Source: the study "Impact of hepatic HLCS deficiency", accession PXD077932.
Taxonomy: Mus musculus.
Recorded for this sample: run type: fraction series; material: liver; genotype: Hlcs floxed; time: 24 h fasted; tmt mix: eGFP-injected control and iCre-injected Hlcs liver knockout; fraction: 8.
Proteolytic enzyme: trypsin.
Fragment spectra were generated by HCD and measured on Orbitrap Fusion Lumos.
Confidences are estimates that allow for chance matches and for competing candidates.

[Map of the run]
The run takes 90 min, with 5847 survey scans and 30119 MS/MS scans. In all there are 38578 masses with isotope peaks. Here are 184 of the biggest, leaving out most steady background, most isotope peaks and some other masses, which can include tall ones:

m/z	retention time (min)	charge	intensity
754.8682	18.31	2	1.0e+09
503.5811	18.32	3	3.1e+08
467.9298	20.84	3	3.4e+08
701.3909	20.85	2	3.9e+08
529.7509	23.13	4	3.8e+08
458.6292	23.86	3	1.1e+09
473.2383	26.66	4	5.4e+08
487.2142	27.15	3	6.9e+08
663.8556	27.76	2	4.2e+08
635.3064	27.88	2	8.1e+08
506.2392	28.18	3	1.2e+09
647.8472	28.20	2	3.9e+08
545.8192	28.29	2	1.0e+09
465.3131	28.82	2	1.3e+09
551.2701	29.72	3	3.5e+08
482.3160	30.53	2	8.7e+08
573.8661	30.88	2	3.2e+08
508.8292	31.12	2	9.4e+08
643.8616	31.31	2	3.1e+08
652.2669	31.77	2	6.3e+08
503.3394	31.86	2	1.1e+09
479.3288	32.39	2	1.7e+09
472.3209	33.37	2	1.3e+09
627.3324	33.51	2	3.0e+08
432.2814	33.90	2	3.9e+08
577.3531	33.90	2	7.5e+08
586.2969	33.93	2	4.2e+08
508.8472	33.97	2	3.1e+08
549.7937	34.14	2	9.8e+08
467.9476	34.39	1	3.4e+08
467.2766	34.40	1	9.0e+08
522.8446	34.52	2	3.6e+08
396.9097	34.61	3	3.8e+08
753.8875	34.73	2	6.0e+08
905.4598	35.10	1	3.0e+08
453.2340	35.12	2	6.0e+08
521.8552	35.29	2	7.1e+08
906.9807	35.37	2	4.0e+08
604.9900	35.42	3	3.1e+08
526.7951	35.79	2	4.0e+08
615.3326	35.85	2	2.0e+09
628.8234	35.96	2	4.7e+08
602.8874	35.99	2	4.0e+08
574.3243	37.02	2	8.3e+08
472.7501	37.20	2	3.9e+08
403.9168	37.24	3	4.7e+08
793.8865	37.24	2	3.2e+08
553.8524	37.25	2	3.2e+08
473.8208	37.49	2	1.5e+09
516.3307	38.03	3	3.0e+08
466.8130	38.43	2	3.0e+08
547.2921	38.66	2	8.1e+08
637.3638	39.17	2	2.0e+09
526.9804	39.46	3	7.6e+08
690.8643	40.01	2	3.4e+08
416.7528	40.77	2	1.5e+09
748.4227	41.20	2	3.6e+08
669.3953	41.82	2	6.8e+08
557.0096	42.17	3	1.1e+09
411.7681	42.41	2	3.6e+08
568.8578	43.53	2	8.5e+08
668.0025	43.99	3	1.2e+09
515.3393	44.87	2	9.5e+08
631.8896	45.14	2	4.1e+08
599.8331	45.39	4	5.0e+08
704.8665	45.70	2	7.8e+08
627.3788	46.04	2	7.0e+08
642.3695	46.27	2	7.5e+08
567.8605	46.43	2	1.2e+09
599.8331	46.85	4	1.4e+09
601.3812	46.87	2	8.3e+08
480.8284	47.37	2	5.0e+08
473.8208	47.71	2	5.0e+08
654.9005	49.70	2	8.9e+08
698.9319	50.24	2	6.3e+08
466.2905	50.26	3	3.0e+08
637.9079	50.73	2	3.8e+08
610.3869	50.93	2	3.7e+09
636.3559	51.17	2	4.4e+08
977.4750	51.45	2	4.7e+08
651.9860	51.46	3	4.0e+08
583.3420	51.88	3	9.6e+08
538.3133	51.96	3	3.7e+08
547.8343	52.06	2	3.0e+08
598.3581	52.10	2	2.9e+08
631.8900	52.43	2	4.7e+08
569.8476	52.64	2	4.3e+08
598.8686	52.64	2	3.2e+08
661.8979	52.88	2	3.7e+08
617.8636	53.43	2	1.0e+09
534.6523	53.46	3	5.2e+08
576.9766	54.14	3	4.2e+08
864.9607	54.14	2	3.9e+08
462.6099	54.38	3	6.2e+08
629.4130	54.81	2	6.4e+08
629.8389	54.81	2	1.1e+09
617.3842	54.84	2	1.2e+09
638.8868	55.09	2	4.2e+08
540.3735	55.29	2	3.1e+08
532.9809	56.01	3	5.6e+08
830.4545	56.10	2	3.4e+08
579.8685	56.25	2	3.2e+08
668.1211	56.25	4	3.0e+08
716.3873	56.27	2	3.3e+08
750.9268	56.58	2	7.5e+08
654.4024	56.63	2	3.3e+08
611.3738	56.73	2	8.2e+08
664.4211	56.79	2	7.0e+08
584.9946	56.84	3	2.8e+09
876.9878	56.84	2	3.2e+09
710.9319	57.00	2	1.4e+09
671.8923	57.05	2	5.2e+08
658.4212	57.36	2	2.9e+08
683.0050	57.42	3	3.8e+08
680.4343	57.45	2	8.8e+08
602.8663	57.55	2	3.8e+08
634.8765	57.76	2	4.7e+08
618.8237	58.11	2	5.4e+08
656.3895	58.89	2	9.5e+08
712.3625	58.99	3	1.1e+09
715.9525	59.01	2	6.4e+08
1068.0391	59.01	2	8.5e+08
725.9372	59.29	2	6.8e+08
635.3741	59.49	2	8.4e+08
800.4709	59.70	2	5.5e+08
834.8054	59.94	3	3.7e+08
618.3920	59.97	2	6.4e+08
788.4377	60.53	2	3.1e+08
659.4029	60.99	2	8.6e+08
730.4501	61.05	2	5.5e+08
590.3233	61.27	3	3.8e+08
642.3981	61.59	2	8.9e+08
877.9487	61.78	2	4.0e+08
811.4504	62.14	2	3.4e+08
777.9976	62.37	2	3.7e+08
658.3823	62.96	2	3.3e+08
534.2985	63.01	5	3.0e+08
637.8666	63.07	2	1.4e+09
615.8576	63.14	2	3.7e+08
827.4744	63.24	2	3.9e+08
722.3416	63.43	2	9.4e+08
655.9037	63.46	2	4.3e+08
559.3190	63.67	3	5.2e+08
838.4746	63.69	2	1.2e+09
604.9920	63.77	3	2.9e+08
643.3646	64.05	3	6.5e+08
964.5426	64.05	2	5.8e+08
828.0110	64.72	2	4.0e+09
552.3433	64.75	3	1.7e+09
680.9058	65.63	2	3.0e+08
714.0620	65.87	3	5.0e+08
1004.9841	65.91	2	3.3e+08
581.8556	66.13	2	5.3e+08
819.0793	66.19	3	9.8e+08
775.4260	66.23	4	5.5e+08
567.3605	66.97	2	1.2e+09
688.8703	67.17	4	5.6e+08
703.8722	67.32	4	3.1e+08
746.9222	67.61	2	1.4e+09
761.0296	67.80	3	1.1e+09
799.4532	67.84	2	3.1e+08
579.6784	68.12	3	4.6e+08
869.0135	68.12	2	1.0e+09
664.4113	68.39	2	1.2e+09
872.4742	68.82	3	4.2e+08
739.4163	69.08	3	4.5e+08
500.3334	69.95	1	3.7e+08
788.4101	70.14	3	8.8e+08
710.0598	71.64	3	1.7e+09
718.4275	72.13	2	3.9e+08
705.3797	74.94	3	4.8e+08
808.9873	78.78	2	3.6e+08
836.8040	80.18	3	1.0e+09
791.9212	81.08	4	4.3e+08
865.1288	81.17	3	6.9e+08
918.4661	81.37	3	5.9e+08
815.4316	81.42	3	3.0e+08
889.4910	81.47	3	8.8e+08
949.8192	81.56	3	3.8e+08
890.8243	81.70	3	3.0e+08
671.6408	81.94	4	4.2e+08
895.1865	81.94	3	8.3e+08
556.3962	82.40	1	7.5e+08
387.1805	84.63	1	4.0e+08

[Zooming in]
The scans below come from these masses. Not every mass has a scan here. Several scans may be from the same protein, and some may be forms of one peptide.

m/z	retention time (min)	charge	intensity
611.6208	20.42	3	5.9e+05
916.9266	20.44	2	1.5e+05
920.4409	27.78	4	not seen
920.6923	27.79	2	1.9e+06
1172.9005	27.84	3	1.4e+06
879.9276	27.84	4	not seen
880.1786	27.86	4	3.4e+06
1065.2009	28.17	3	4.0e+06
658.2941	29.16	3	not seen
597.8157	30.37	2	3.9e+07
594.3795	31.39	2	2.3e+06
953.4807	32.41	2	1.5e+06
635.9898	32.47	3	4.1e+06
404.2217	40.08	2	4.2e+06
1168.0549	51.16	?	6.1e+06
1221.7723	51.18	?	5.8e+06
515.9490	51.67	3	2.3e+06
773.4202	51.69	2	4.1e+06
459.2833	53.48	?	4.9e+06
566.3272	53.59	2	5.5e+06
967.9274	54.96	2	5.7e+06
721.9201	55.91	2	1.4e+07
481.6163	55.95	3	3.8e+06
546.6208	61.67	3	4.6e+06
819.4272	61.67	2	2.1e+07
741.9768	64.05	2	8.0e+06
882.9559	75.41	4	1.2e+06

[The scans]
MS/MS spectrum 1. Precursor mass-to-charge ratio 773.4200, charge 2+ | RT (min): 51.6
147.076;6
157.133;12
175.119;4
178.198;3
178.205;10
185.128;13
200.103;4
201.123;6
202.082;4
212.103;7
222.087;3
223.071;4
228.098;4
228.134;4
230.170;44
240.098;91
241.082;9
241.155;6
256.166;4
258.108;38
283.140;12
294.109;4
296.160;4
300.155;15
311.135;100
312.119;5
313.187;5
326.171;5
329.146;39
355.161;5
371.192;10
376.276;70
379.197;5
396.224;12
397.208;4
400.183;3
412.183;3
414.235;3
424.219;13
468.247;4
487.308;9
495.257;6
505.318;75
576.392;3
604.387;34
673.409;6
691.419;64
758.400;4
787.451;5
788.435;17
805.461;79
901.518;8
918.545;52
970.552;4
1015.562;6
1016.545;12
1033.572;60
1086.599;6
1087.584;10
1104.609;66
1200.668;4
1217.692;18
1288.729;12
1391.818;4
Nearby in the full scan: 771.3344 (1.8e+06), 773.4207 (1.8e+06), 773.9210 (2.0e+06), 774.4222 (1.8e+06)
Ranked matches:
- EQALADLNSVEK(+229.16) [almost certain]
Source protein: Transforming acidic coiled-coil-containing protein 2 (Tacc2, Q9JJG0)
Ions assigned: 157.133 = int AL-CO, 185.128 = int AL, 200.103 = int QA, 202.082 = int NS, 228.134 = int LN, 230.170 = intact tag, 240.098 = b2-H2O, 241.082 = b2-NH3, 256.166 = int ALA, 258.108 = b2, 300.155 = int LAD, 311.135 = b3-H2O, 312.119 = b3-NH3, 313.187 = int QAL, 329.146 = b3, 371.192 = int ALAD, 376.276 = y1, 414.235 = int LNSV, 424.219 = b4-H2O, 487.308 = y2-H2O, 495.257 = b5-H2O, 505.318 = y2, 604.387 = y3, 673.409 = y4-H2O, 691.419 = y4, 787.451 = y5-H2O, 788.435 = y5-NH3, 805.461 = y5, 901.518 = y6-NH3, 918.545 = y6, 1015.562 = y7-H2O, 1016.545 = y7-NH3, 1033.572 = y7, 1086.599 = y8-H2O, 1087.584 = y8-NH3, 1104.609 = y8, 1200.668 = y9-NH3, 1217.692 = y9, 1288.729 = y10

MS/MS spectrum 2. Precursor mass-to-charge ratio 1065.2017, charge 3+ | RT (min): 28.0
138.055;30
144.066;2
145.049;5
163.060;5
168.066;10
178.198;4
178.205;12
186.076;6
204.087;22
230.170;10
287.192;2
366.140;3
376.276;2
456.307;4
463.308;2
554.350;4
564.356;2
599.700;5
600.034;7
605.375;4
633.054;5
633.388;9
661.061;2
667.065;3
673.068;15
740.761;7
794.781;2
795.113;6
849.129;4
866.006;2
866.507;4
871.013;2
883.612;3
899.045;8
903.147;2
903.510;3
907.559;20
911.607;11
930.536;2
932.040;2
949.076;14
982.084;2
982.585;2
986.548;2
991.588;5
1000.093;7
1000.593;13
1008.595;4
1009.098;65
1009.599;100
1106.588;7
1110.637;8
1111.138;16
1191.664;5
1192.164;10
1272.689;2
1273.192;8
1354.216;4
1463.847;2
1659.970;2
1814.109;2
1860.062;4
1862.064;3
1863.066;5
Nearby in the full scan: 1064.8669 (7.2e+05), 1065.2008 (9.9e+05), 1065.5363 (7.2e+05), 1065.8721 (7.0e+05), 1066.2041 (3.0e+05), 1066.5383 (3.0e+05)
Ranked matches:
- (+229.16)-GPGIK(+229.16)PN(+1378.48)QTSK(+229.16) at M+1 [highly likely]
Source protein: N-acetylglucosamine-6-sulfatase (Gns, Q8BFR4)
Ions assigned: 138.055 = oxonium HexNAc fragment, 144.066 = oxonium HexNAc fragment, 168.066 = oxonium HexNAc-2H2O, 186.076 = oxonium HexNAc-H2O, 204.087 = oxonium HexNAc, 230.170 = intact tag, 287.192 = b1, 366.140 = oxonium HexHexNAc, 376.276 = y1, 456.307 = b5++, 463.308 = y2, 554.350 = b4, 564.356 = y3, 605.375 = Y0+++, 673.068 = Y1+++, 740.761 = Y2+++, 794.781 = Y3+++, 795.113 = Y3+++ 13C, 883.612 = a5, 903.510 = y6, 907.559 = Y0++, 911.607 = b5, 1009.098 = Y1++, 1009.599 = Y1++ 13C, 1110.637 = Y2++, 1111.138 = Y2++ 13C, 1191.664 = Y3++, 1192.164 = Y3++ 13C, 1272.689 = Y4++, 1273.192 = Y4++ 13C, 1814.109 = Y0

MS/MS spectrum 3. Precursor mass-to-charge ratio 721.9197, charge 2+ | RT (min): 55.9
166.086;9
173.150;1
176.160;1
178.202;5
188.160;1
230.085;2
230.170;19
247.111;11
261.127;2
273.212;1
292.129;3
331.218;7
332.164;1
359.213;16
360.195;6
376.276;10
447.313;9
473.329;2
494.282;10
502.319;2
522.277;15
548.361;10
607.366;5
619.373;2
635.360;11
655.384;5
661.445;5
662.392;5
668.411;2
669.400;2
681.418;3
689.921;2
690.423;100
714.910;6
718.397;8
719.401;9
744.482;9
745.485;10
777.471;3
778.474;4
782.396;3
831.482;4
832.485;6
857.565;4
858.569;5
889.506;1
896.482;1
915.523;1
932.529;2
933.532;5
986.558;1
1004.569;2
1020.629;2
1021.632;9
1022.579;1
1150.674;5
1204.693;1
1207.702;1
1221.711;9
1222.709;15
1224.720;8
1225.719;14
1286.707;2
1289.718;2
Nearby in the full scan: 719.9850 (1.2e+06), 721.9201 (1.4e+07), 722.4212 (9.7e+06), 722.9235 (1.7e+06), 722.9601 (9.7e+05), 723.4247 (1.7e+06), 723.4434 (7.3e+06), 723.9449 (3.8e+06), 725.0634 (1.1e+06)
Ranked matches:
- (+229.16)-EYLM(+15.99)ITAK(+229.16) [almost certain]
Source protein: Hydroxylysine kinase (Hykk, Q5U5V2)
Ions assigned: 230.170 = intact tag, 331.218 = a1, 359.213 = b1, 376.276 = y1, 447.313 = y2, 494.282 = a2, 522.277 = b2, 548.361 = y3, 607.366 = a3, 635.360 = b3, 661.445 = y4, 689.921 = parent-CH4SO++, 718.397 = b4-CH4SO, 744.482 = y5-CH4SO, 782.396 = b4, 831.482 = b5-CH4SO, 857.565 = y6-CH4SO, 932.529 = b6-CH4SO, 1020.629 = y7-CH4SO

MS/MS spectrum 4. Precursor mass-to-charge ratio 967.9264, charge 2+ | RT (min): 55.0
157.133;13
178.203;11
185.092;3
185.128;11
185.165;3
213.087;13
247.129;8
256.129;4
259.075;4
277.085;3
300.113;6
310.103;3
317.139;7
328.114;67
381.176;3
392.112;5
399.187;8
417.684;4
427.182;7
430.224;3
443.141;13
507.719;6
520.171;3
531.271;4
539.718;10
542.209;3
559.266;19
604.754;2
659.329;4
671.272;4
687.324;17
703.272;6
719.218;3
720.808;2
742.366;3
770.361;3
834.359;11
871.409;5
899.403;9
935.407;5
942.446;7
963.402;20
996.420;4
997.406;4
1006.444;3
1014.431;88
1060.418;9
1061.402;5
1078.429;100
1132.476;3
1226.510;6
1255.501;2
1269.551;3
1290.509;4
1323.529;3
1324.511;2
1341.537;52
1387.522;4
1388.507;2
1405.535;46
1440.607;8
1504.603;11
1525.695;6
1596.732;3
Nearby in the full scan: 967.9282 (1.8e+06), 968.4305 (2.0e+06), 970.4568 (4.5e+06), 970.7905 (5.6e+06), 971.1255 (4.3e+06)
Ranked matches:
- C(+57.02)RLEQM(+15.99)EDPDDVIALD [almost certain]
Source protein: SUMO-activating enzyme subunit 2 (Uba2, Q9Z1F9)
Ions assigned: 157.133 = int IA-CO, 185.092 = int DP-CO, 185.128 = int IA, 213.087 = int DP, 247.129 = y2, 259.075 = int M(+15.99)E-H2O, 277.085 = int M(+15.99)E, 300.113 = b2-NH3, 317.139 = b2, 328.114 = int DPD, 392.112 = int M(+15.99)ED, 427.182 = int PDDV, 430.224 = b3, 443.141 = int DPDD, 520.171 = int QM(+15.99)ED, 531.271 = a4, 539.718 = b8++, 559.266 = b4, 659.329 = a5, 687.324 = b5, 703.272 = b11++, 742.366 = y7-H2O, 770.361 = b6-CH4SO, 834.359 = b6, 899.403 = b7-CH4SO, 935.407 = a7, 963.402 = b7, 1014.431 = b8-CH4SO, 1060.418 = b8-H2O, 1061.402 = b8-NH3, 1078.429 = b8, 1226.510 = b10-CH4SO, 1290.509 = b10, 1341.537 = b11-CH4SO, 1387.522 = b11-H2O, 1388.507 = b11-NH3, 1405.535 = b11, 1440.607 = b12-CH4SO, 1504.603 = b12

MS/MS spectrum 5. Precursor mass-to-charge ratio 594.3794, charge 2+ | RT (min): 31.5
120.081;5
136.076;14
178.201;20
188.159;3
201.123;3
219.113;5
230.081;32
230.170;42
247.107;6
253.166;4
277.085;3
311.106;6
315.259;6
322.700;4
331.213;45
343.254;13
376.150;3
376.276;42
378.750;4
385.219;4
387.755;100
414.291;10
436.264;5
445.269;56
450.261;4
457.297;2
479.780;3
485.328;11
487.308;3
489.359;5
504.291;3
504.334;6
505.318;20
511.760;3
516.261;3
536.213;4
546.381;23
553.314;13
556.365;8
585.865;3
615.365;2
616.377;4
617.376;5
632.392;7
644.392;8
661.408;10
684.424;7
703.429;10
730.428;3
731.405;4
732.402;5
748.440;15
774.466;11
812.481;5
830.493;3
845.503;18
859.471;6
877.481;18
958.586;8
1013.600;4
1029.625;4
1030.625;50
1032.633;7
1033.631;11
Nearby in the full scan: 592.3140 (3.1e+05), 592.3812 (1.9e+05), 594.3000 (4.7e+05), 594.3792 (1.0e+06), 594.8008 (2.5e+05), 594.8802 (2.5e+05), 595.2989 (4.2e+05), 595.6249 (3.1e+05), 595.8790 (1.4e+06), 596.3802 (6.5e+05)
Ranked matches:
- (+229.16)-LAAAQQK(+229.16) [almost certain]
Source protein: Insulin-like growth factor-binding protein 1 (Igfbp1, P47876)
Ions assigned: 230.170 = intact tag, 315.259 = a1, 343.254 = b1, 376.276 = y1, 414.291 = b2, 485.328 = b3, 487.308 = y2-NH3, 504.334 = y2, 556.365 = b4, 585.865 = parent-NH3++, 615.365 = y3-NH3, 632.392 = y3, 684.424 = b5, 703.429 = y4, 774.466 = y5, 812.481 = b6, 845.503 = y6

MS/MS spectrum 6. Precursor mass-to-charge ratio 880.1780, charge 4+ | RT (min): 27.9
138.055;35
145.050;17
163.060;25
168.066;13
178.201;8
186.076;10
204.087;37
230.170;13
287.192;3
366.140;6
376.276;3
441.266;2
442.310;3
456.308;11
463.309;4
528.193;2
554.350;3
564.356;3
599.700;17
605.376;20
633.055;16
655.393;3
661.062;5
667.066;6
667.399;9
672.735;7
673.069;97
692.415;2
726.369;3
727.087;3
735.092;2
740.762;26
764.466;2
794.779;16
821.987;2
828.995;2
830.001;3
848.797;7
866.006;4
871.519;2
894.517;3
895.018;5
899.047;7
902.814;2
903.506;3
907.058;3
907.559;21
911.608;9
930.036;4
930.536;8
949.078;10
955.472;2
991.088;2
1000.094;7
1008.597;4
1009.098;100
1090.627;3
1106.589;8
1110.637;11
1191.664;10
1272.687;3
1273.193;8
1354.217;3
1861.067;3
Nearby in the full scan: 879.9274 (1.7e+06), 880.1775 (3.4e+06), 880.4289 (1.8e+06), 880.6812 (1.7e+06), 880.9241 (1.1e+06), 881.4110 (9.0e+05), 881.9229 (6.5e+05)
Ranked matches:
- (+229.16)-GPGIK(+229.16)PN(+1702.58)QTSK(+229.16) at M+1 [highly likely]
Source protein: N-acetylglucosamine-6-sulfatase (Gns, Q8BFR4)
Ions assigned: 138.055 = oxonium HexNAc fragment, 168.066 = oxonium HexNAc-2H2O, 186.076 = oxonium HexNAc-H2O, 204.087 = oxonium HexNAc, 230.170 = intact tag, 287.192 = b1, 366.140 = oxonium HexHexNAc, 376.276 = y1, 441.266 = b3, 456.308 = b5++, 463.309 = y2, 528.193 = oxonium Hex2HexNAc, 554.350 = b4, 564.356 = y3, 605.376 = Y0+++, 667.399 = b9-H2O++, 673.069 = Y1+++, 692.415 = y4, 740.762 = Y2+++, 764.466 = y10++, 794.779 = Y3+++, 848.797 = Y4+++, 902.814 = Y5+++, 903.506 = y6, 907.559 = Y0++, 911.608 = b5, 1009.098 = Y1++, 1110.637 = Y2++, 1191.664 = Y3++, 1272.687 = Y4++, 1273.193 = Y4++ 13C

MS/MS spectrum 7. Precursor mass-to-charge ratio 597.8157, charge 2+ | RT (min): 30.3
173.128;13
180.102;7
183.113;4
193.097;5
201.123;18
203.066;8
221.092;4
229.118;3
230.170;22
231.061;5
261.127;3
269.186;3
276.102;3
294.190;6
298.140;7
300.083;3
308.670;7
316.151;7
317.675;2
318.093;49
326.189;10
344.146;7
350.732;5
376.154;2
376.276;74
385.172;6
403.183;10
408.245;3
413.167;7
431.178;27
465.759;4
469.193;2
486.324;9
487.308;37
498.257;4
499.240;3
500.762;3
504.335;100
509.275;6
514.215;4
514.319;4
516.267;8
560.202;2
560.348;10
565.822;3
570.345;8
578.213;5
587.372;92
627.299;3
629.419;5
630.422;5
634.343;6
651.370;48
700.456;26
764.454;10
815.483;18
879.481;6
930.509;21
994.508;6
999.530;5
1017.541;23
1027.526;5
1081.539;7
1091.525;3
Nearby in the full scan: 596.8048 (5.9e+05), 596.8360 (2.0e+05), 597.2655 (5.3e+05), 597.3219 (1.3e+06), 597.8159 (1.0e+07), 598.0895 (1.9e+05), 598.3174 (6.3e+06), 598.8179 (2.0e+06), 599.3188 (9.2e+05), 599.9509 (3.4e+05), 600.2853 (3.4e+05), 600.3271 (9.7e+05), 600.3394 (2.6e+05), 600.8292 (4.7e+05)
Ranked matches:
- ISDDLM(+15.99)QK(+229.16) [almost certain]
Source protein: 26S proteasome non-ATPase regulatory subunit 3 (Psmd3, P14685)
Ions assigned: 173.128 = a2, 183.113 = b2-H2O, 201.123 = b2, 203.066 = int SD, 229.118 = int DL, 230.170 = intact tag, 231.061 = int DD, 261.127 = int LM(+15.99), 276.102 = int M(+15.99)Q, 298.140 = b3-H2O, 300.083 = int SDD-H2O, 316.151 = b3, 318.093 = int SDD, 344.146 = int DDL, 376.154 = int DLM(+15.99), 376.276 = y1, 403.183 = a4, 413.167 = b4-H2O, 431.178 = b4, 486.324 = y2-H2O, 487.308 = y2-NH3, 504.335 = y2, 587.372 = y3-CH4SO, 627.299 = b6-CH4SO, 634.343 = y3-NH3, 651.370 = y3, 700.456 = y4-CH4SO, 764.454 = y4, 815.483 = y5-CH4SO, 879.481 = y5, 930.509 = y6-CH4SO, 994.508 = y6, 1017.541 = y7-CH4SO, 1081.539 = y7

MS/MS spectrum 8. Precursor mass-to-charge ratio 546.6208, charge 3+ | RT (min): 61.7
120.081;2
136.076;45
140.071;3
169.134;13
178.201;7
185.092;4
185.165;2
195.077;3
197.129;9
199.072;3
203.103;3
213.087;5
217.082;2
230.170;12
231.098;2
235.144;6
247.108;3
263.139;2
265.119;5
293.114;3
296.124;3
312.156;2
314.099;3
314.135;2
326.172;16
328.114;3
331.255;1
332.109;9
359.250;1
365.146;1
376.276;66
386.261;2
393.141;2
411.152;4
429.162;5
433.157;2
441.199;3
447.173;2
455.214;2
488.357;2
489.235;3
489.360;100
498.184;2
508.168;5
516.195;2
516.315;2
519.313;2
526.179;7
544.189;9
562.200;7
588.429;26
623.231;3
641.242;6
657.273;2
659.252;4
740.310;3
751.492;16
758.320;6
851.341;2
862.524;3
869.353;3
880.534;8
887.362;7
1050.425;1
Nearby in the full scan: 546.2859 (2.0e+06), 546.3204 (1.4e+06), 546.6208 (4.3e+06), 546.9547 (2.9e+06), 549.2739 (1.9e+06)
Ranked matches:
- ETTDDPVEYVLK(+229.16) [almost certain]
Source protein: Hydroxylysine kinase (Hykk, Q5U5V2)
Ions assigned: 136.076 = imm. Y, 169.134 = int PV-CO, 197.129 = int PV, 199.072 = int TD-H2O, 203.103 = a2, 213.087 = b2-H2O, 217.082 = int TD, 230.170 = intact tag, 231.098 = b2, 235.144 = int YV-CO, 263.139 = int YV, 265.119 = int EY-CO, 293.114 = int EY, 312.156 = int DPV, 314.099 = int TDD-H2O, 314.135 = b3-H2O, 326.172 = int PVE, 328.114 = int DDP, 332.109 = int TDD, 359.250 = y1-NH3, 376.276 = y1, 429.162 = b4-H2O, 433.157 = int TTDD, 441.199 = int DPVE, 447.173 = b4, 489.235 = int PVEY, 489.360 = y2, 544.189 = b5-H2O, 562.200 = b5, 588.429 = y3, 641.242 = b6-H2O, 659.252 = b6, 740.310 = b7-H2O, 751.492 = y4, 758.320 = b7, 862.524 = y5-H2O, 869.353 = b8-H2O, 880.534 = y5, 887.362 = b8, 1050.425 = b9

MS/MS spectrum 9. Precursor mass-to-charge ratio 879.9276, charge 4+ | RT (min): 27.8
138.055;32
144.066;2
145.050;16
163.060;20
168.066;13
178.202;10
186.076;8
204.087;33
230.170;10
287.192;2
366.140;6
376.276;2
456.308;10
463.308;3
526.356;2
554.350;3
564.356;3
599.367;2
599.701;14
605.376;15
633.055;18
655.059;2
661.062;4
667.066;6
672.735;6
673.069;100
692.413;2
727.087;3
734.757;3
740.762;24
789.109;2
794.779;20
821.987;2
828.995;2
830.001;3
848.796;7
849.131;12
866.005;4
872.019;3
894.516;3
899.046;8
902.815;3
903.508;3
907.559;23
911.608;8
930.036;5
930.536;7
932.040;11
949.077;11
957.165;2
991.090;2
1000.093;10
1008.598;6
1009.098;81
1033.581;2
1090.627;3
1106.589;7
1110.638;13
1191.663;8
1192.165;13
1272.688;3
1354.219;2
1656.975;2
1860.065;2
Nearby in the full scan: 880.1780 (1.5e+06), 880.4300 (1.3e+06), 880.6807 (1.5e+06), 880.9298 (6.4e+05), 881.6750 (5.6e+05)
Ranked matches:
- (+229.16)-GPGIK(+229.16)PN(+1702.58)QTSK(+229.16) [highly likely]
Source protein: N-acetylglucosamine-6-sulfatase (Gns, Q8BFR4)
Ions assigned: 138.055 = oxonium HexNAc fragment, 144.066 = oxonium HexNAc fragment, 168.066 = oxonium HexNAc-2H2O, 186.076 = oxonium HexNAc-H2O, 204.087 = oxonium HexNAc, 230.170 = intact tag, 287.192 = b1, 366.140 = oxonium HexHexNAc, 376.276 = y1, 456.308 = b5++, 463.308 = y2, 526.356 = a4, 554.350 = b4, 564.356 = y3, 605.376 = Y0+++, 673.069 = Y1+++, 692.413 = y4, 740.762 = Y2+++, 794.779 = Y3+++, 848.796 = Y4+++, 849.131 = Y4+++ 13C, 902.815 = Y5+++, 903.508 = y6, 907.559 = Y0++, 911.608 = b5, 1009.098 = Y1++, 1110.638 = Y2++, 1191.663 = Y3++, 1192.165 = Y3++ 13C, 1272.688 = Y4++

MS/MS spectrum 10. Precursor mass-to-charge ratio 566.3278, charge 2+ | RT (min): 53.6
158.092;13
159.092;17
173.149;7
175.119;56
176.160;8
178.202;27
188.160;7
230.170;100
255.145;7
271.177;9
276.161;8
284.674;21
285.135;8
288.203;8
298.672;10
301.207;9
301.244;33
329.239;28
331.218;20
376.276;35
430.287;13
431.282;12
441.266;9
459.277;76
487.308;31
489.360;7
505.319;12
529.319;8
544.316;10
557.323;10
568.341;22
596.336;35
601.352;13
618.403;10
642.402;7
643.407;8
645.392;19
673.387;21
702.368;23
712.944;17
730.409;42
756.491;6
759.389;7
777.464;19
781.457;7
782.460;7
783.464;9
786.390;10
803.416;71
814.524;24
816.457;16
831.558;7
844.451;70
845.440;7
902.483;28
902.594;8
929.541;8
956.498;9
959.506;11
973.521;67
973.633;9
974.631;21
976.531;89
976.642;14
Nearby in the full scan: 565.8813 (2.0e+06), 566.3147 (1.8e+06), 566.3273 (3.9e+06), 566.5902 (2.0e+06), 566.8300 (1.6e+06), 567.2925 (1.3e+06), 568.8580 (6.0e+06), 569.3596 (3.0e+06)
Ranked matches:
- (+229.16)-VTGWGNLR [almost certain]
Source protein: Prothrombin (F2, P19221)
Ions assigned: 158.092 = y1-NH3, 159.092 = imm. W, 175.119 = y1, 230.170 = intact tag, 271.177 = y2-NH3, 288.203 = y2, 301.244 = a1, 329.239 = b1, 430.287 = b2, 487.308 = b3, 557.323 = parent-H2O++, 645.392 = a4, 673.387 = b4, 702.368 = y6, 730.409 = b5, 786.390 = y7-NH3, 803.416 = y7, 816.457 = a6, 844.451 = b6

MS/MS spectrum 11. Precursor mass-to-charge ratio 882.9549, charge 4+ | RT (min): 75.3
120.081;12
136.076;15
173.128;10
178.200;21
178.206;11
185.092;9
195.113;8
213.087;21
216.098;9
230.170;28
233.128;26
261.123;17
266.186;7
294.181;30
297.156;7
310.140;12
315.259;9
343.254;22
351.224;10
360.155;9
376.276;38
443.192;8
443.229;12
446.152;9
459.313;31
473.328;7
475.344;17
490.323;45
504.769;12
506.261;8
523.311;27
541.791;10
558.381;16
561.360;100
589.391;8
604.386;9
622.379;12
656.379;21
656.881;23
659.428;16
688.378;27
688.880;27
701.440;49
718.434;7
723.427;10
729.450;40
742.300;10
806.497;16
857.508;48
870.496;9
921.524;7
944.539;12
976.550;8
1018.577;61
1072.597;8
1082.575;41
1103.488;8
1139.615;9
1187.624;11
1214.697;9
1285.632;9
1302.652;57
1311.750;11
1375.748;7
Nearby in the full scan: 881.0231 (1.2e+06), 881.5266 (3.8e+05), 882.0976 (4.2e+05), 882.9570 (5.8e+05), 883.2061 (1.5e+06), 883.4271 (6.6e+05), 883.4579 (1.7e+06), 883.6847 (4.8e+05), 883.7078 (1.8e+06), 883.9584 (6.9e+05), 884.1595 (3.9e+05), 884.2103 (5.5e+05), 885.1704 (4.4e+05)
Ranked matches:
- (+229.16)-LFAPAQSQDDPYLSIYDPPVPDFTVM(+15.99)K(+229.16) [almost certain]
Source protein: Mannose-6-phosphate isomerase (Mpi, Q924M7)
Ions assigned: 120.081 = imm. F, 136.076 = imm. Y, 185.092 = int DP-CO, 195.113 = int PP, 213.087 = int DP, 216.098 = int QS, 230.170 = intact tag, 233.128 = int PY-CO, 261.123 = int PY, 294.181 = int PPV, 297.156 = int PAQ, 310.140 = int DPP, 315.259 = a1, 343.254 = b1, 360.155 = int PDF, 376.276 = y1, 446.152 = int SQDD, 459.313 = y2-CH4SO, 490.323 = b2, 506.261 = int PPVPD, 523.311 = y2, 541.791 = y7++, 558.381 = y3-CH4SO, 561.360 = b3, 622.379 = y3, 656.379 = y10-CH4SO++, 656.881 = y10-CH4SO++ 13C, 659.428 = y4-CH4SO, 688.378 = y10++, 688.880 = y10++ 13C, 723.427 = y4, 729.450 = b5, 806.497 = y5-CH4SO, 857.508 = b6, 870.496 = y5, 921.524 = y6-CH4SO, 944.539 = b7, 1018.577 = y7-CH4SO, 1072.597 = b8, 1082.575 = y7, 1187.624 = b9, 1214.697 = y9-CH4SO, 1285.632 = b10-NH3, 1302.652 = b10, 1311.750 = y10-CH4SO, 1375.748 = y10

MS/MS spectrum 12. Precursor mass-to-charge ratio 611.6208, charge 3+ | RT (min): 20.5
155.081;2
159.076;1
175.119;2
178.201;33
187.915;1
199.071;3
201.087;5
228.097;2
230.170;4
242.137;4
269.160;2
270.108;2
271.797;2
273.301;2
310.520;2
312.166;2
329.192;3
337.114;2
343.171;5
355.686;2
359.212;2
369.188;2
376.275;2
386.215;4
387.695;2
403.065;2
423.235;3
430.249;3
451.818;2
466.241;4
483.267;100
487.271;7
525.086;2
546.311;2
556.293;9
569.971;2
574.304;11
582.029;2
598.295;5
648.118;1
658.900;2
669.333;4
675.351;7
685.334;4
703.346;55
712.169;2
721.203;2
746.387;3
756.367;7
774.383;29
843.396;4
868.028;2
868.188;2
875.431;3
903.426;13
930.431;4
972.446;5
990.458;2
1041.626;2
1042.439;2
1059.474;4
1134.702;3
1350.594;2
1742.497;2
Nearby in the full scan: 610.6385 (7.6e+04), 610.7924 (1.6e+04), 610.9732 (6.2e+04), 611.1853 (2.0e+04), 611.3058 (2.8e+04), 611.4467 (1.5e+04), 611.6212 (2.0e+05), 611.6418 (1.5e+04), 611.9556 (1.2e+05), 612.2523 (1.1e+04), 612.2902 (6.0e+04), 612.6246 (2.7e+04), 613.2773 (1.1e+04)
Ranked matches:
- (+229.16)-EAGSEAESSSADPGPGR [almost certain]
Source protein: Ribosomal RNA processing protein 1 homolog A (Rrp1, P56183)
Ions assigned: 155.081 = int PG, 159.076 = int SA, 175.119 = y1, 201.087 = int EA, 230.170 = intact tag, 242.137 = y5++, 270.108 = int DPG, 312.166 = y3-NH3, 329.192 = y3, 359.212 = b1, 369.188 = y4-NH3, 386.215 = y4, 430.249 = b2, 466.241 = y5-NH3, 483.267 = y5, 487.271 = b3, 546.311 = a4, 556.293 = b4-H2O, 574.304 = b4, 598.295 = y6, 669.333 = y7, 675.351 = a5, 685.334 = b5-H2O, 703.346 = b5, 746.387 = a6, 756.367 = y8, 774.383 = b6, 843.396 = y9, 875.431 = a7, 903.426 = b7, 930.431 = y10, 972.446 = b8-H2O, 990.458 = b8, 1042.439 = y11-NH3, 1059.474 = y11, 1350.594 = b12

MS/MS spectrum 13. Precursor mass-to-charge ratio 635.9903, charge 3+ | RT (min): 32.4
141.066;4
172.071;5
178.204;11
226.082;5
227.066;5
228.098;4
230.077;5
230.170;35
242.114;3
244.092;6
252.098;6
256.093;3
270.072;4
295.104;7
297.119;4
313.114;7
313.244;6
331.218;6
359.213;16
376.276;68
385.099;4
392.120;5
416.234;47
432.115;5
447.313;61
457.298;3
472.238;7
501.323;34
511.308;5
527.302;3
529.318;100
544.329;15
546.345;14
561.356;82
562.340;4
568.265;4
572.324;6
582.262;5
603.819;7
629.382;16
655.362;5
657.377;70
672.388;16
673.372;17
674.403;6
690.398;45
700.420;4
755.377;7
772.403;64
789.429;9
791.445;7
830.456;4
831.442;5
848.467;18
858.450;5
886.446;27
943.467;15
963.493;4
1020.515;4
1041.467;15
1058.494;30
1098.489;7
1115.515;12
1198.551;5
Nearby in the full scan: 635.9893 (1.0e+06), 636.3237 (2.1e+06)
Ranked matches:
- (+229.16)-EGLQDNGDGTENAK(+229.16) [almost certain]
Source protein: Solute carrier organic anion transporter family member 1A6 (Slco1a6, Q99J94) (or a close relative)
Ions assigned: 172.071 = int NG, 230.077 = int DN, 230.170 = intact tag, 244.092 = int QD, 331.218 = a1, 359.213 = b1, 376.276 = y1, 416.234 = b2, 447.313 = y2, 501.323 = a3, 511.308 = b3-H2O, 529.318 = b3, 544.329 = y3-NH3, 561.356 = y3, 629.382 = a4, 657.377 = b4, 672.388 = y4-H2O, 673.372 = y4-NH3, 690.398 = y4, 755.377 = b5-NH3, 772.403 = b5, 791.445 = y5, 830.456 = y6-H2O, 831.442 = y6-NH3, 848.467 = y6, 858.450 = a6, 886.446 = b6, 943.467 = b7, 963.493 = y7, 1020.515 = y8, 1041.467 = b8-NH3, 1058.494 = b8, 1098.489 = b9-NH3, 1115.515 = b9, 1198.551 = b10-H2O

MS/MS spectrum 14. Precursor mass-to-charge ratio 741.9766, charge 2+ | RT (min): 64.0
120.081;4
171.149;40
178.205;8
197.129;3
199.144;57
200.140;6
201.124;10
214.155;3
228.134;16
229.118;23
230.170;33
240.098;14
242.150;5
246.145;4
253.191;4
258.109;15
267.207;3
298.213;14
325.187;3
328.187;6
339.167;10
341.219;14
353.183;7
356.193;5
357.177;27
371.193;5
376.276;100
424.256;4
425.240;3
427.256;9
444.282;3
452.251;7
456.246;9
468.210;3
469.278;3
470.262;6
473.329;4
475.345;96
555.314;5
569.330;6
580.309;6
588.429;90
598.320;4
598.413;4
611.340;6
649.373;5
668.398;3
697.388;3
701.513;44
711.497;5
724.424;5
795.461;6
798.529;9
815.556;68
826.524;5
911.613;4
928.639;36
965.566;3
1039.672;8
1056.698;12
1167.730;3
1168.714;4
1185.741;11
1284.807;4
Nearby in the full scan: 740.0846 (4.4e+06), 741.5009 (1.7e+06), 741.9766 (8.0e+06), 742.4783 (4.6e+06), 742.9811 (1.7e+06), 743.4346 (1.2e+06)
Ranked matches:
- VVVEQLNLLVK(+229.16) [almost certain]
Source protein: Mannose-6-phosphate isomerase (Mpi, Q924M7)
Ions assigned: 171.149 = a2, 199.144 = b2, 200.140 = int LN-CO, 201.124 = int VE-CO, 214.155 = int QL-CO, 228.134 = int LN, 229.118 = int VE, 230.170 = intact tag, 240.098 = int EQ-H2O, 242.150 = int QL, 258.109 = int EQ, 298.213 = b3, 328.187 = int VVE, 339.167 = int VEQ-H2O, 341.219 = int LNL, 353.183 = int EQL-H2O, 356.193 = int QLN, 357.177 = int VEQ, 371.193 = int EQL, 376.276 = y1, 427.256 = b4, 456.246 = int VVEQ, 469.278 = int QLNL, 470.262 = int VEQL, 475.345 = y2, 555.314 = b5, 588.429 = y3, 668.398 = b6, 701.513 = y4, 798.529 = y5-NH3, 815.556 = y5, 911.613 = y6-NH3, 928.639 = y6, 1039.672 = y7-NH3, 1056.698 = y7, 1167.730 = y8-H2O, 1168.714 = y8-NH3, 1185.741 = y8, 1284.807 = y9

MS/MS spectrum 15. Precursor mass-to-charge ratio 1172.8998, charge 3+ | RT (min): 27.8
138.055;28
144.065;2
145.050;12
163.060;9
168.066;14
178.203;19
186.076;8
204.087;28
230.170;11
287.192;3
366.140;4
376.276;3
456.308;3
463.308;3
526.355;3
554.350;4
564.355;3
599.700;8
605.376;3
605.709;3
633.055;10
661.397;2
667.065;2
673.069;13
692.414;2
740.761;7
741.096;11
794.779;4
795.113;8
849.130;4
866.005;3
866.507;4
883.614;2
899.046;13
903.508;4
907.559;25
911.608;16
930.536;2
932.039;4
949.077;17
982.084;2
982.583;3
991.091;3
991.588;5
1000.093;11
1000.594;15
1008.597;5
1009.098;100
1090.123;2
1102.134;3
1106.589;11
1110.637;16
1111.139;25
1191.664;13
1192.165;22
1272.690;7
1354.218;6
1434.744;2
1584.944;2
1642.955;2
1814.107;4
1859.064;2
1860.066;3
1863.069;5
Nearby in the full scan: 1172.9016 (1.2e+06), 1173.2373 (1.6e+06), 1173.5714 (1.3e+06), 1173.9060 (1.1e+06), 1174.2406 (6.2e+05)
Ranked matches:
- (+229.16)-GPGIK(+229.16)PN(+1702.58)QTSK(+229.16) [highly likely]
Source protein: N-acetylglucosamine-6-sulfatase (Gns, Q8BFR4)
Ions assigned: 138.055 = oxonium HexNAc fragment, 144.065 = oxonium HexNAc fragment, 168.066 = oxonium HexNAc-2H2O, 186.076 = oxonium HexNAc-H2O, 204.087 = oxonium HexNAc, 230.170 = intact tag, 287.192 = b1, 366.140 = oxonium HexHexNAc, 376.276 = y1, 456.308 = b5++, 463.308 = y2, 526.355 = a4, 554.350 = b4, 564.355 = y3, 605.376 = Y0+++, 605.709 = Y0+++ 13C, 673.069 = Y1+++, 692.414 = y4, 740.761 = Y2+++, 741.096 = Y2+++ 13C, 794.779 = Y3+++, 795.113 = Y3+++ 13C, 883.614 = a5, 903.508 = y6, 907.559 = Y0++, 911.608 = b5, 1009.098 = Y1++, 1110.637 = Y2++, 1111.139 = Y2++ 13C, 1191.664 = Y3++, 1192.165 = Y3++ 13C, 1272.690 = Y4++, 1814.107 = Y0

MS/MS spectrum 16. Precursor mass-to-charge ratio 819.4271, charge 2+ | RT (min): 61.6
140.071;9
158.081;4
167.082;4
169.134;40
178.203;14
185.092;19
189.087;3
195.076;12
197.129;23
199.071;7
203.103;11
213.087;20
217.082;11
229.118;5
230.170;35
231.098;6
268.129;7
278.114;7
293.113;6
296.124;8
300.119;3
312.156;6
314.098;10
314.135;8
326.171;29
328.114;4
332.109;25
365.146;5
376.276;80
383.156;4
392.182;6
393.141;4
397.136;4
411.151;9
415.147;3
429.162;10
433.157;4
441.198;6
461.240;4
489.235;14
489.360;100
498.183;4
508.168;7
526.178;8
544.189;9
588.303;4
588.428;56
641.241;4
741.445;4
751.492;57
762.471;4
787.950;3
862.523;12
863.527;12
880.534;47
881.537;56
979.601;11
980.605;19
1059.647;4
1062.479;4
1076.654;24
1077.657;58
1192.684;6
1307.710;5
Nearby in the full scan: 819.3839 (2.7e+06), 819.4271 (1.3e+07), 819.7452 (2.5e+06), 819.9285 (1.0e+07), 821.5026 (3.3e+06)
Same neutral mass as scan 8, in a different charge state and at about the same time. The peaks in common include scan 8's b2, y1, y2, y3, y4 and y5.
Ranked matches:
- ETTDDPVEYVLK(+229.16) [almost certain]
Source protein: Hydroxylysine kinase (Hykk, Q5U5V2)
Ions assigned: 169.134 = int PV-CO, 189.087 = int TD-CO, 197.129 = int PV, 199.071 = int TD-H2O, 203.103 = a2, 213.087 = b2-H2O, 217.082 = int TD, 229.118 = int VE, 230.170 = intact tag, 231.098 = b2, 293.113 = int EY, 312.156 = int DPV, 314.098 = int TDD-H2O, 314.135 = b3-H2O, 326.171 = int PVE, 328.114 = int DDP, 332.109 = int TDD, 376.276 = y1, 392.182 = int VEY, 429.162 = b4-H2O, 433.157 = int TTDD, 441.198 = int DPVE, 489.235 = int PVEY, 489.360 = y2, 544.189 = b5-H2O, 588.303 = int PVEYV, 588.428 = y3, 641.241 = b6-H2O, 751.492 = y4, 862.523 = y5-H2O, 863.527 = y5-H2O 13C, 880.534 = y5, 979.601 = y6, 1076.654 = y7

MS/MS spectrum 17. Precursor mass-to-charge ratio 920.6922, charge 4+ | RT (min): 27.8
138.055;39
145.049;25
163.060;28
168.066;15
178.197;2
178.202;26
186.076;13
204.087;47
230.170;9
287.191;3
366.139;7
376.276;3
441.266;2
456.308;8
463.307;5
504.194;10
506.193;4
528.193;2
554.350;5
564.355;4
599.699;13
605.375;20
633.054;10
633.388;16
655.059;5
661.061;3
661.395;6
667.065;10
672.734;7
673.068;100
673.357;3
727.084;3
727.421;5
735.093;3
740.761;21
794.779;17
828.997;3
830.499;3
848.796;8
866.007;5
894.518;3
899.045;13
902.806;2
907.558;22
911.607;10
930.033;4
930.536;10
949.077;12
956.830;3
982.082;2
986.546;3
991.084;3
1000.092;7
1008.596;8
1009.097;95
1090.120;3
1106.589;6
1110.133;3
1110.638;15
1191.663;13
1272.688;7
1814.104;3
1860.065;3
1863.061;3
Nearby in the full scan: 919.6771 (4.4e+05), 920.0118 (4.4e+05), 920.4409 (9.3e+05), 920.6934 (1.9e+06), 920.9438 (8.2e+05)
Ranked matches:
- (+229.16)-GPGIK(+229.16)PN(+1864.63)QTSK(+229.16) at M+1 [highly likely]
Source protein: N-acetylglucosamine-6-sulfatase (Gns, Q8BFR4)
Ions assigned: 138.055 = oxonium HexNAc fragment, 168.066 = oxonium HexNAc-2H2O, 186.076 = oxonium HexNAc-H2O, 204.087 = oxonium HexNAc, 230.170 = intact tag, 287.191 = b1, 366.139 = oxonium HexHexNAc, 376.276 = y1, 441.266 = b3, 456.308 = b5++, 463.307 = y2, 528.193 = oxonium Hex2HexNAc, 554.350 = b4, 564.355 = y3, 605.375 = Y0+++, 673.068 = Y1+++, 740.761 = Y2+++, 794.779 = Y3+++, 848.796 = Y4+++, 902.806 = Y5+++, 907.558 = Y0++, 911.607 = b5, 1009.097 = Y1++, 1110.638 = Y2++, 1191.663 = Y3++, 1272.688 = Y4++, 1814.104 = Y0

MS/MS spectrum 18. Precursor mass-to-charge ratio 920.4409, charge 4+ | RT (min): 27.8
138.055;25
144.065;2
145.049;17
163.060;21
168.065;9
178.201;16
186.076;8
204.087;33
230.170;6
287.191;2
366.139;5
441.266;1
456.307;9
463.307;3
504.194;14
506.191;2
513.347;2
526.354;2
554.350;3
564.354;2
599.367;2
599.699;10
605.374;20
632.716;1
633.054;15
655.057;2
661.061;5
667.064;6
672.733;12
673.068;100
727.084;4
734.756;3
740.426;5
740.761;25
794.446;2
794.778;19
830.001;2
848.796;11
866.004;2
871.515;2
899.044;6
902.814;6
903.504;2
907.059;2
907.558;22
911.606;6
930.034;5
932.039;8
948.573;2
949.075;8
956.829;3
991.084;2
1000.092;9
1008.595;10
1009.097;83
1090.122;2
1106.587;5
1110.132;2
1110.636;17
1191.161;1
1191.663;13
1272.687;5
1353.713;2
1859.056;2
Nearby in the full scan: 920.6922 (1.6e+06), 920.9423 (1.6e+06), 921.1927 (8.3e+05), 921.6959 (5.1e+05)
Ranked matches:
- (+229.16)-GPGIK(+229.16)PN(+1864.63)QTSK(+229.16) [highly likely]
Source protein: N-acetylglucosamine-6-sulfatase (Gns, Q8BFR4)
Ions assigned: 138.055 = oxonium HexNAc fragment, 144.065 = oxonium HexNAc fragment, 168.065 = oxonium HexNAc-2H2O, 186.076 = oxonium HexNAc-H2O, 204.087 = oxonium HexNAc, 230.170 = intact tag, 287.191 = b1, 366.139 = oxonium HexHexNAc, 441.266 = b3, 456.307 = b5++, 463.307 = y2, 526.354 = a4, 554.350 = b4, 564.354 = y3, 605.374 = Y0+++, 673.068 = Y1+++, 740.761 = Y2+++, 794.778 = Y3+++, 848.796 = Y4+++, 902.814 = Y5+++, 903.504 = y6, 907.558 = Y0++, 911.606 = b5, 1009.097 = Y1++, 1110.636 = Y2++, 1191.663 = Y3++, 1272.687 = Y4++, 1353.713 = Y5++

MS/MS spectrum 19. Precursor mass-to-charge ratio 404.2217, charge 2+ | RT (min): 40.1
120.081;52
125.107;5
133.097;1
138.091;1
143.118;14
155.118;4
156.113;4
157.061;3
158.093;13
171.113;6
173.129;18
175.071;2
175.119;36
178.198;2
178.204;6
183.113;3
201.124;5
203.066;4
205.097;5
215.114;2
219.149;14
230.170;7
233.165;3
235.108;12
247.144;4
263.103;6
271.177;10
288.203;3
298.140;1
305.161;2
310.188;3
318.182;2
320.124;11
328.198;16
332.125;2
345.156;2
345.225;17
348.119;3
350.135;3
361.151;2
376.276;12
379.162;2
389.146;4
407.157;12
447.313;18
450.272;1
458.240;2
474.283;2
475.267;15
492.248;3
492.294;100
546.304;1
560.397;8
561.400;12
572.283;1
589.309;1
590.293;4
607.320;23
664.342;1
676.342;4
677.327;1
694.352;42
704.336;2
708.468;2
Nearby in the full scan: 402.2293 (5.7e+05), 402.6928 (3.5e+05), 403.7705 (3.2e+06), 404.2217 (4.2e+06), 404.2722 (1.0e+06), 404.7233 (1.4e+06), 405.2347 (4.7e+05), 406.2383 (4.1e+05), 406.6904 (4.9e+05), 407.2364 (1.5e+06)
Ranked matches:
- LSDFGIR [almost certain]
Source protein: SUMO-activating enzyme subunit 2 (Uba2, Q9Z1F9)
Ions assigned: 120.081 = imm. F, 143.118 = int GI-CO, 158.093 = y1-NH3, 171.113 = int GI, 173.129 = a2, 175.071 = int SD-CO, 175.119 = y1, 183.113 = b2-H2O, 201.124 = b2, 203.066 = int SD, 205.097 = int FG, 235.108 = int DF-CO, 263.103 = int DF, 271.177 = y2-NH3, 288.203 = y2, 298.140 = b3-H2O, 318.182 = int FGI, 320.124 = int DFG, 328.198 = y3-NH3, 332.125 = int SDF-H2O, 345.225 = y3, 350.135 = int SDF, 407.157 = int SDFG, 474.283 = y4-H2O, 475.267 = y4-NH3, 492.294 = y4, 589.309 = y5-H2O, 590.293 = y5-NH3, 607.320 = y5, 676.342 = y6-H2O, 677.327 = y6-NH3, 694.352 = y6

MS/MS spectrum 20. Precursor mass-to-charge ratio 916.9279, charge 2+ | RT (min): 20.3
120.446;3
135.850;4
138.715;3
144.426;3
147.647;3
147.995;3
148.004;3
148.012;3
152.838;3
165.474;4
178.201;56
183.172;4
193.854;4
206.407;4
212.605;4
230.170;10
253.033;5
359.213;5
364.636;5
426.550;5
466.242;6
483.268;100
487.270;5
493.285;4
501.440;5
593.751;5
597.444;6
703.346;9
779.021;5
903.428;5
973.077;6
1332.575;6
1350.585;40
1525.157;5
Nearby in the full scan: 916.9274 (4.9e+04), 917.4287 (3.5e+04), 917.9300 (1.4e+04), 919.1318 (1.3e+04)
The same neutral mass as scan 12, in a different charge state and at about the same time. The peaks in common include that scan's b1, b3, b5, b7, b12 and y5.
Ranked matches:
- (+229.16)-EAGSEAESSSADPGPGR [highly likely]
Source protein: Ribosomal RNA processing protein 1 homolog A (Rrp1, P56183)
Ions assigned: 230.170 = intact tag, 359.213 = b1, 466.242 = y5-NH3, 483.268 = y5, 487.270 = b3, 703.346 = b5, 903.428 = b7, 1332.575 = b12-H2O, 1350.585 = b12

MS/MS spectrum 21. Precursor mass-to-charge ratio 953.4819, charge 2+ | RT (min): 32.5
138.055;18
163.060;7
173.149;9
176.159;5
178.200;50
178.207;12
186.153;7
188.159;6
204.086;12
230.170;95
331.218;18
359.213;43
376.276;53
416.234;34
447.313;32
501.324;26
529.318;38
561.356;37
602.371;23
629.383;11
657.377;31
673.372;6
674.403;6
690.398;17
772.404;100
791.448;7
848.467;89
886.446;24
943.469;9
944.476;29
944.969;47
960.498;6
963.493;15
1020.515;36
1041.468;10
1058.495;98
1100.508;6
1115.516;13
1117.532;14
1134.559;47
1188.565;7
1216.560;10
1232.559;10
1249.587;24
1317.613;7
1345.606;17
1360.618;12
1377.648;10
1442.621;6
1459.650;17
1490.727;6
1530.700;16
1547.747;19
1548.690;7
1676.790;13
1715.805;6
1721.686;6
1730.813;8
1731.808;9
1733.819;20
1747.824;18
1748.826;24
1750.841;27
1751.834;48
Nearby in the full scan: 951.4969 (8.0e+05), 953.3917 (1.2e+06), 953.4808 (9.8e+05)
Same neutral mass as scan 13, in a different charge state and at about the same time. The peaks in common include that scan's y1, y2, y3, y4, y5, y6, y7 and y8.
Ranked matches:
- (+229.16)-EGLQDNGDGTENAK(+229.16) [almost certain]
Source protein: Solute carrier organic anion transporter family member 1A6 (Slco1a6, Q99J94) (or a close relative)
Ions assigned: 230.170 = intact tag, 331.218 = a1, 359.213 = b1, 376.276 = y1, 416.234 = b2, 447.313 = y2, 501.324 = a3, 529.318 = b3, 561.356 = y3, 629.383 = a4, 657.377 = b4, 673.372 = y4-NH3, 690.398 = y4, 772.404 = b5, 791.448 = y5, 848.467 = y6, 886.446 = b6, 943.469 = b7, 944.476 = parent-H2O++, 944.969 = parent-NH3++, 963.493 = y7, 1020.515 = y8, 1041.468 = b8-NH3, 1058.495 = b8, 1115.516 = b9, 1117.532 = y9-NH3, 1134.559 = y9, 1188.565 = a10, 1216.560 = b10, 1232.559 = y10-NH3, 1249.587 = y10, 1317.613 = a11, 1345.606 = b11, 1360.618 = y11-NH3, 1377.648 = y11, 1442.621 = b12-NH3, 1459.650 = b12, 1490.727 = y12, 1530.700 = b13, 1547.747 = y13

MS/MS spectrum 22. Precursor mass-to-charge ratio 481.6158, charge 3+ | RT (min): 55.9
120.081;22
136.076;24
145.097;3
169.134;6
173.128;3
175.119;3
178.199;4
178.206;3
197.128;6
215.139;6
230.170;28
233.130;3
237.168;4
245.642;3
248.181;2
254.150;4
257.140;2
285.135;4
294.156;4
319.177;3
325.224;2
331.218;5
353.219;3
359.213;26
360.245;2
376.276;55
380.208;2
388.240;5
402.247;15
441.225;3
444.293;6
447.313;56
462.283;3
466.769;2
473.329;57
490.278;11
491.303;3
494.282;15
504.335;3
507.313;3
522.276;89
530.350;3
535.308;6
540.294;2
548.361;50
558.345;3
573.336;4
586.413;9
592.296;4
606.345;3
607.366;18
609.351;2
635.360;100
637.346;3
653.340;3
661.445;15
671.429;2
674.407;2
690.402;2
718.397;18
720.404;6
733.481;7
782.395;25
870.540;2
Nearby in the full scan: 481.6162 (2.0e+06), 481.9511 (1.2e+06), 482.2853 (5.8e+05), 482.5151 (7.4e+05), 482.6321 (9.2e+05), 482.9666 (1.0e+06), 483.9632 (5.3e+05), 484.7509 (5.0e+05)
The same neutral mass as scan 3, at another charge and at about the same time. Recurring here: that scan's b1, b2, b3, b4, y1, y2, y3 and y4.
Ranked matches:
- (+229.16)-EYLM(+15.99)ITAK(+229.16) [almost certain]
Source protein: Hydroxylysine kinase (Hykk, Q5U5V2)
Ions assigned: 136.076 = imm. Y, 197.128 = int IT-H2O, 215.139 = int IT, 230.170 = intact tag, 331.218 = a1, 359.213 = b1, 376.276 = y1, 447.313 = y2, 494.282 = a2, 522.276 = b2, 530.350 = y3-H2O, 548.361 = y3, 607.366 = a3, 635.360 = b3, 661.445 = y4, 718.397 = b4-CH4SO, 782.395 = b4

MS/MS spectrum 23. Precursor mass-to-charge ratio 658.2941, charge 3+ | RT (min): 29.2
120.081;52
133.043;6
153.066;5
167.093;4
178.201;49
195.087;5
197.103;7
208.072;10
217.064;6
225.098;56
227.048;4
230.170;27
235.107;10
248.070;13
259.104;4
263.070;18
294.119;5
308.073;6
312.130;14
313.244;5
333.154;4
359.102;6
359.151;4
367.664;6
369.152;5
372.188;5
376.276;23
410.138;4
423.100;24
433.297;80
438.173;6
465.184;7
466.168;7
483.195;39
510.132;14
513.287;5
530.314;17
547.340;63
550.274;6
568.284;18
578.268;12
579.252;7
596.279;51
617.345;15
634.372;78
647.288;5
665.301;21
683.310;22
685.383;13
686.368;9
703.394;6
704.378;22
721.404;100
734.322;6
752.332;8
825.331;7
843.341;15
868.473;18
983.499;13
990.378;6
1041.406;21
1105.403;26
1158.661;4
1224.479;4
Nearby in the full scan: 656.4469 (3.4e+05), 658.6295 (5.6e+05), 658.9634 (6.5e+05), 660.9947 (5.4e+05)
Ranked matches:
- SHSGNISC(+57.02)M(+15.99)DFSSNGK(+229.16) [almost certain]
Source protein: Transducin beta-like protein 2 (Tbl2, Q9R099)
Ions assigned: 120.081 = imm. F, 133.043 = imm. C(cam), 197.103 = a2, 225.098 = b2, 230.170 = intact tag, 235.107 = int FS, 248.070 = int SC(+57.02), 259.104 = int SGN, 263.070 = int M(+15.99)D, 294.119 = b3-H2O, 308.073 = int C(+57.02)M(+15.99), 312.130 = b3, 333.154 = b7-H2O++, 369.152 = b4, 372.188 = int SGNI, 376.276 = y1, 410.138 = int M(+15.99)DF, 423.100 = int C(+57.02)M(+15.99)D, 433.297 = y2, 465.184 = b5-H2O, 466.168 = b5-NH3, 483.195 = b5, 510.132 = int SC(+57.02)M(+15.99)D, 530.314 = y3-NH3, 547.340 = y3, 568.284 = a6, 578.268 = b6-H2O, 579.252 = b6-NH3, 596.279 = b6, 617.345 = y4-NH3, 634.372 = y4, 665.301 = b7-H2O, 683.310 = b7, 703.394 = y5-H2O, 704.378 = y5-NH3, 721.404 = y5, 825.331 = b8-H2O, 843.341 = b8, 868.473 = y6, 983.499 = y7, 990.378 = b9, 1041.406 = b10-CH4SO, 1105.403 = b10

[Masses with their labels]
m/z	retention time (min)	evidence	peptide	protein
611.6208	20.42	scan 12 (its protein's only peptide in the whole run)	(+229.16)-EAGSEAESSSADPGPGR	Rrp1 (rests on one peptide)
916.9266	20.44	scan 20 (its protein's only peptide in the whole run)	(+229.16)-EAGSEAESSSADPGPGR	Rrp1 (rests on one peptide)
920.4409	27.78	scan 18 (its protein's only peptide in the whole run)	(+229.16)-GPGIK(+229.16)PN(+1864.63)QTSK(+229.16)	Gns (rests on one peptide)
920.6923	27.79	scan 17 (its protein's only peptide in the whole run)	(+229.16)-GPGIK(+229.16)PN(+1864.63)QTSK(+229.16) at M+1	Gns (rests on one peptide)
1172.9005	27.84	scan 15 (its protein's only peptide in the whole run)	(+229.16)-GPGIK(+229.16)PN(+1702.58)QTSK(+229.16)	Gns (rests on one peptide)
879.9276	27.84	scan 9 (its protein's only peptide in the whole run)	(+229.16)-GPGIK(+229.16)PN(+1702.58)QTSK(+229.16)	Gns (rests on one peptide)
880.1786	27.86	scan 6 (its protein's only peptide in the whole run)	(+229.16)-GPGIK(+229.16)PN(+1702.58)QTSK(+229.16) at M+1	Gns (rests on one peptide)
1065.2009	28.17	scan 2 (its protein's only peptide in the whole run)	(+229.16)-GPGIK(+229.16)PN(+1378.48)QTSK(+229.16) at M+1	Gns (rests on one peptide)
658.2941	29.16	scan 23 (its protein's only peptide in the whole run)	SHSGNISC(+57.02)M(+15.99)DFSSNGK(+229.16)	Tbl2 (rests on one peptide)
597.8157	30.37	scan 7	ISDDLM(+15.99)QK(+229.16)	Psmd3
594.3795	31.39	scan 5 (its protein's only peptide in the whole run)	(+229.16)-LAAAQQK(+229.16)	Igfbp1 (rests on one peptide)
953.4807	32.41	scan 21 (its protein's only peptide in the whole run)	(+229.16)-EGLQDNGDGTENAK(+229.16)	Slco1a6 (or a close relative) (rests on one peptide)
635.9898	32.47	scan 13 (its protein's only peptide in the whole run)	(+229.16)-EGLQDNGDGTENAK(+229.16)	Slco1a6 (or a close relative) (rests on one peptide)
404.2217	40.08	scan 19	LSDFGIR	Uba2
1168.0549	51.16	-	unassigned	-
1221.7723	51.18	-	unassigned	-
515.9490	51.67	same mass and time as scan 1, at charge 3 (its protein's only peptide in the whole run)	EQALADLNSVEK(+229.16)	Tacc2 (rests on one peptide)
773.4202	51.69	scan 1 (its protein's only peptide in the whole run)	EQALADLNSVEK(+229.16)	Tacc2 (rests on one peptide)
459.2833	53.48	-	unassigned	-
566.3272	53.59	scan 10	(+229.16)-VTGWGNLR	F2
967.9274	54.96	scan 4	C(+57.02)RLEQM(+15.99)EDPDDVIALD	Uba2
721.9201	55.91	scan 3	(+229.16)-EYLM(+15.99)ITAK(+229.16)	Hykk
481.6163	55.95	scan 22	(+229.16)-EYLM(+15.99)ITAK(+229.16)	Hykk
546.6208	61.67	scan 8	ETTDDPVEYVLK(+229.16)	Hykk
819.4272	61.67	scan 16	ETTDDPVEYVLK(+229.16)	Hykk
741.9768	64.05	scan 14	VVVEQLNLLVK(+229.16)	Mpi
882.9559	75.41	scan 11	(+229.16)-LFAPAQSQDDPYLSIYDPPVPDFTVM(+15.99)K(+229.16)	Mpi

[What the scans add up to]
- Scans 3, 8, 16 and 22: 2 peptides of Hydroxylysine kinase (Hykk, Q5U5V2). These scans cover residues 57-68 and 335-342 of its 376 residues.
- Scans 4 and 19: 2 peptides of SUMO-activating enzyme subunit 2 (Uba2, Q9Z1F9). These scans cover residues 504-510 and 623-638 of its 638 residues.
- Scans 11 and 14: 2 peptides of Mannose-6-phosphate isomerase (Mpi, Q924M7). These scans cover residues 208-218 and 323-349 of its 423 residues.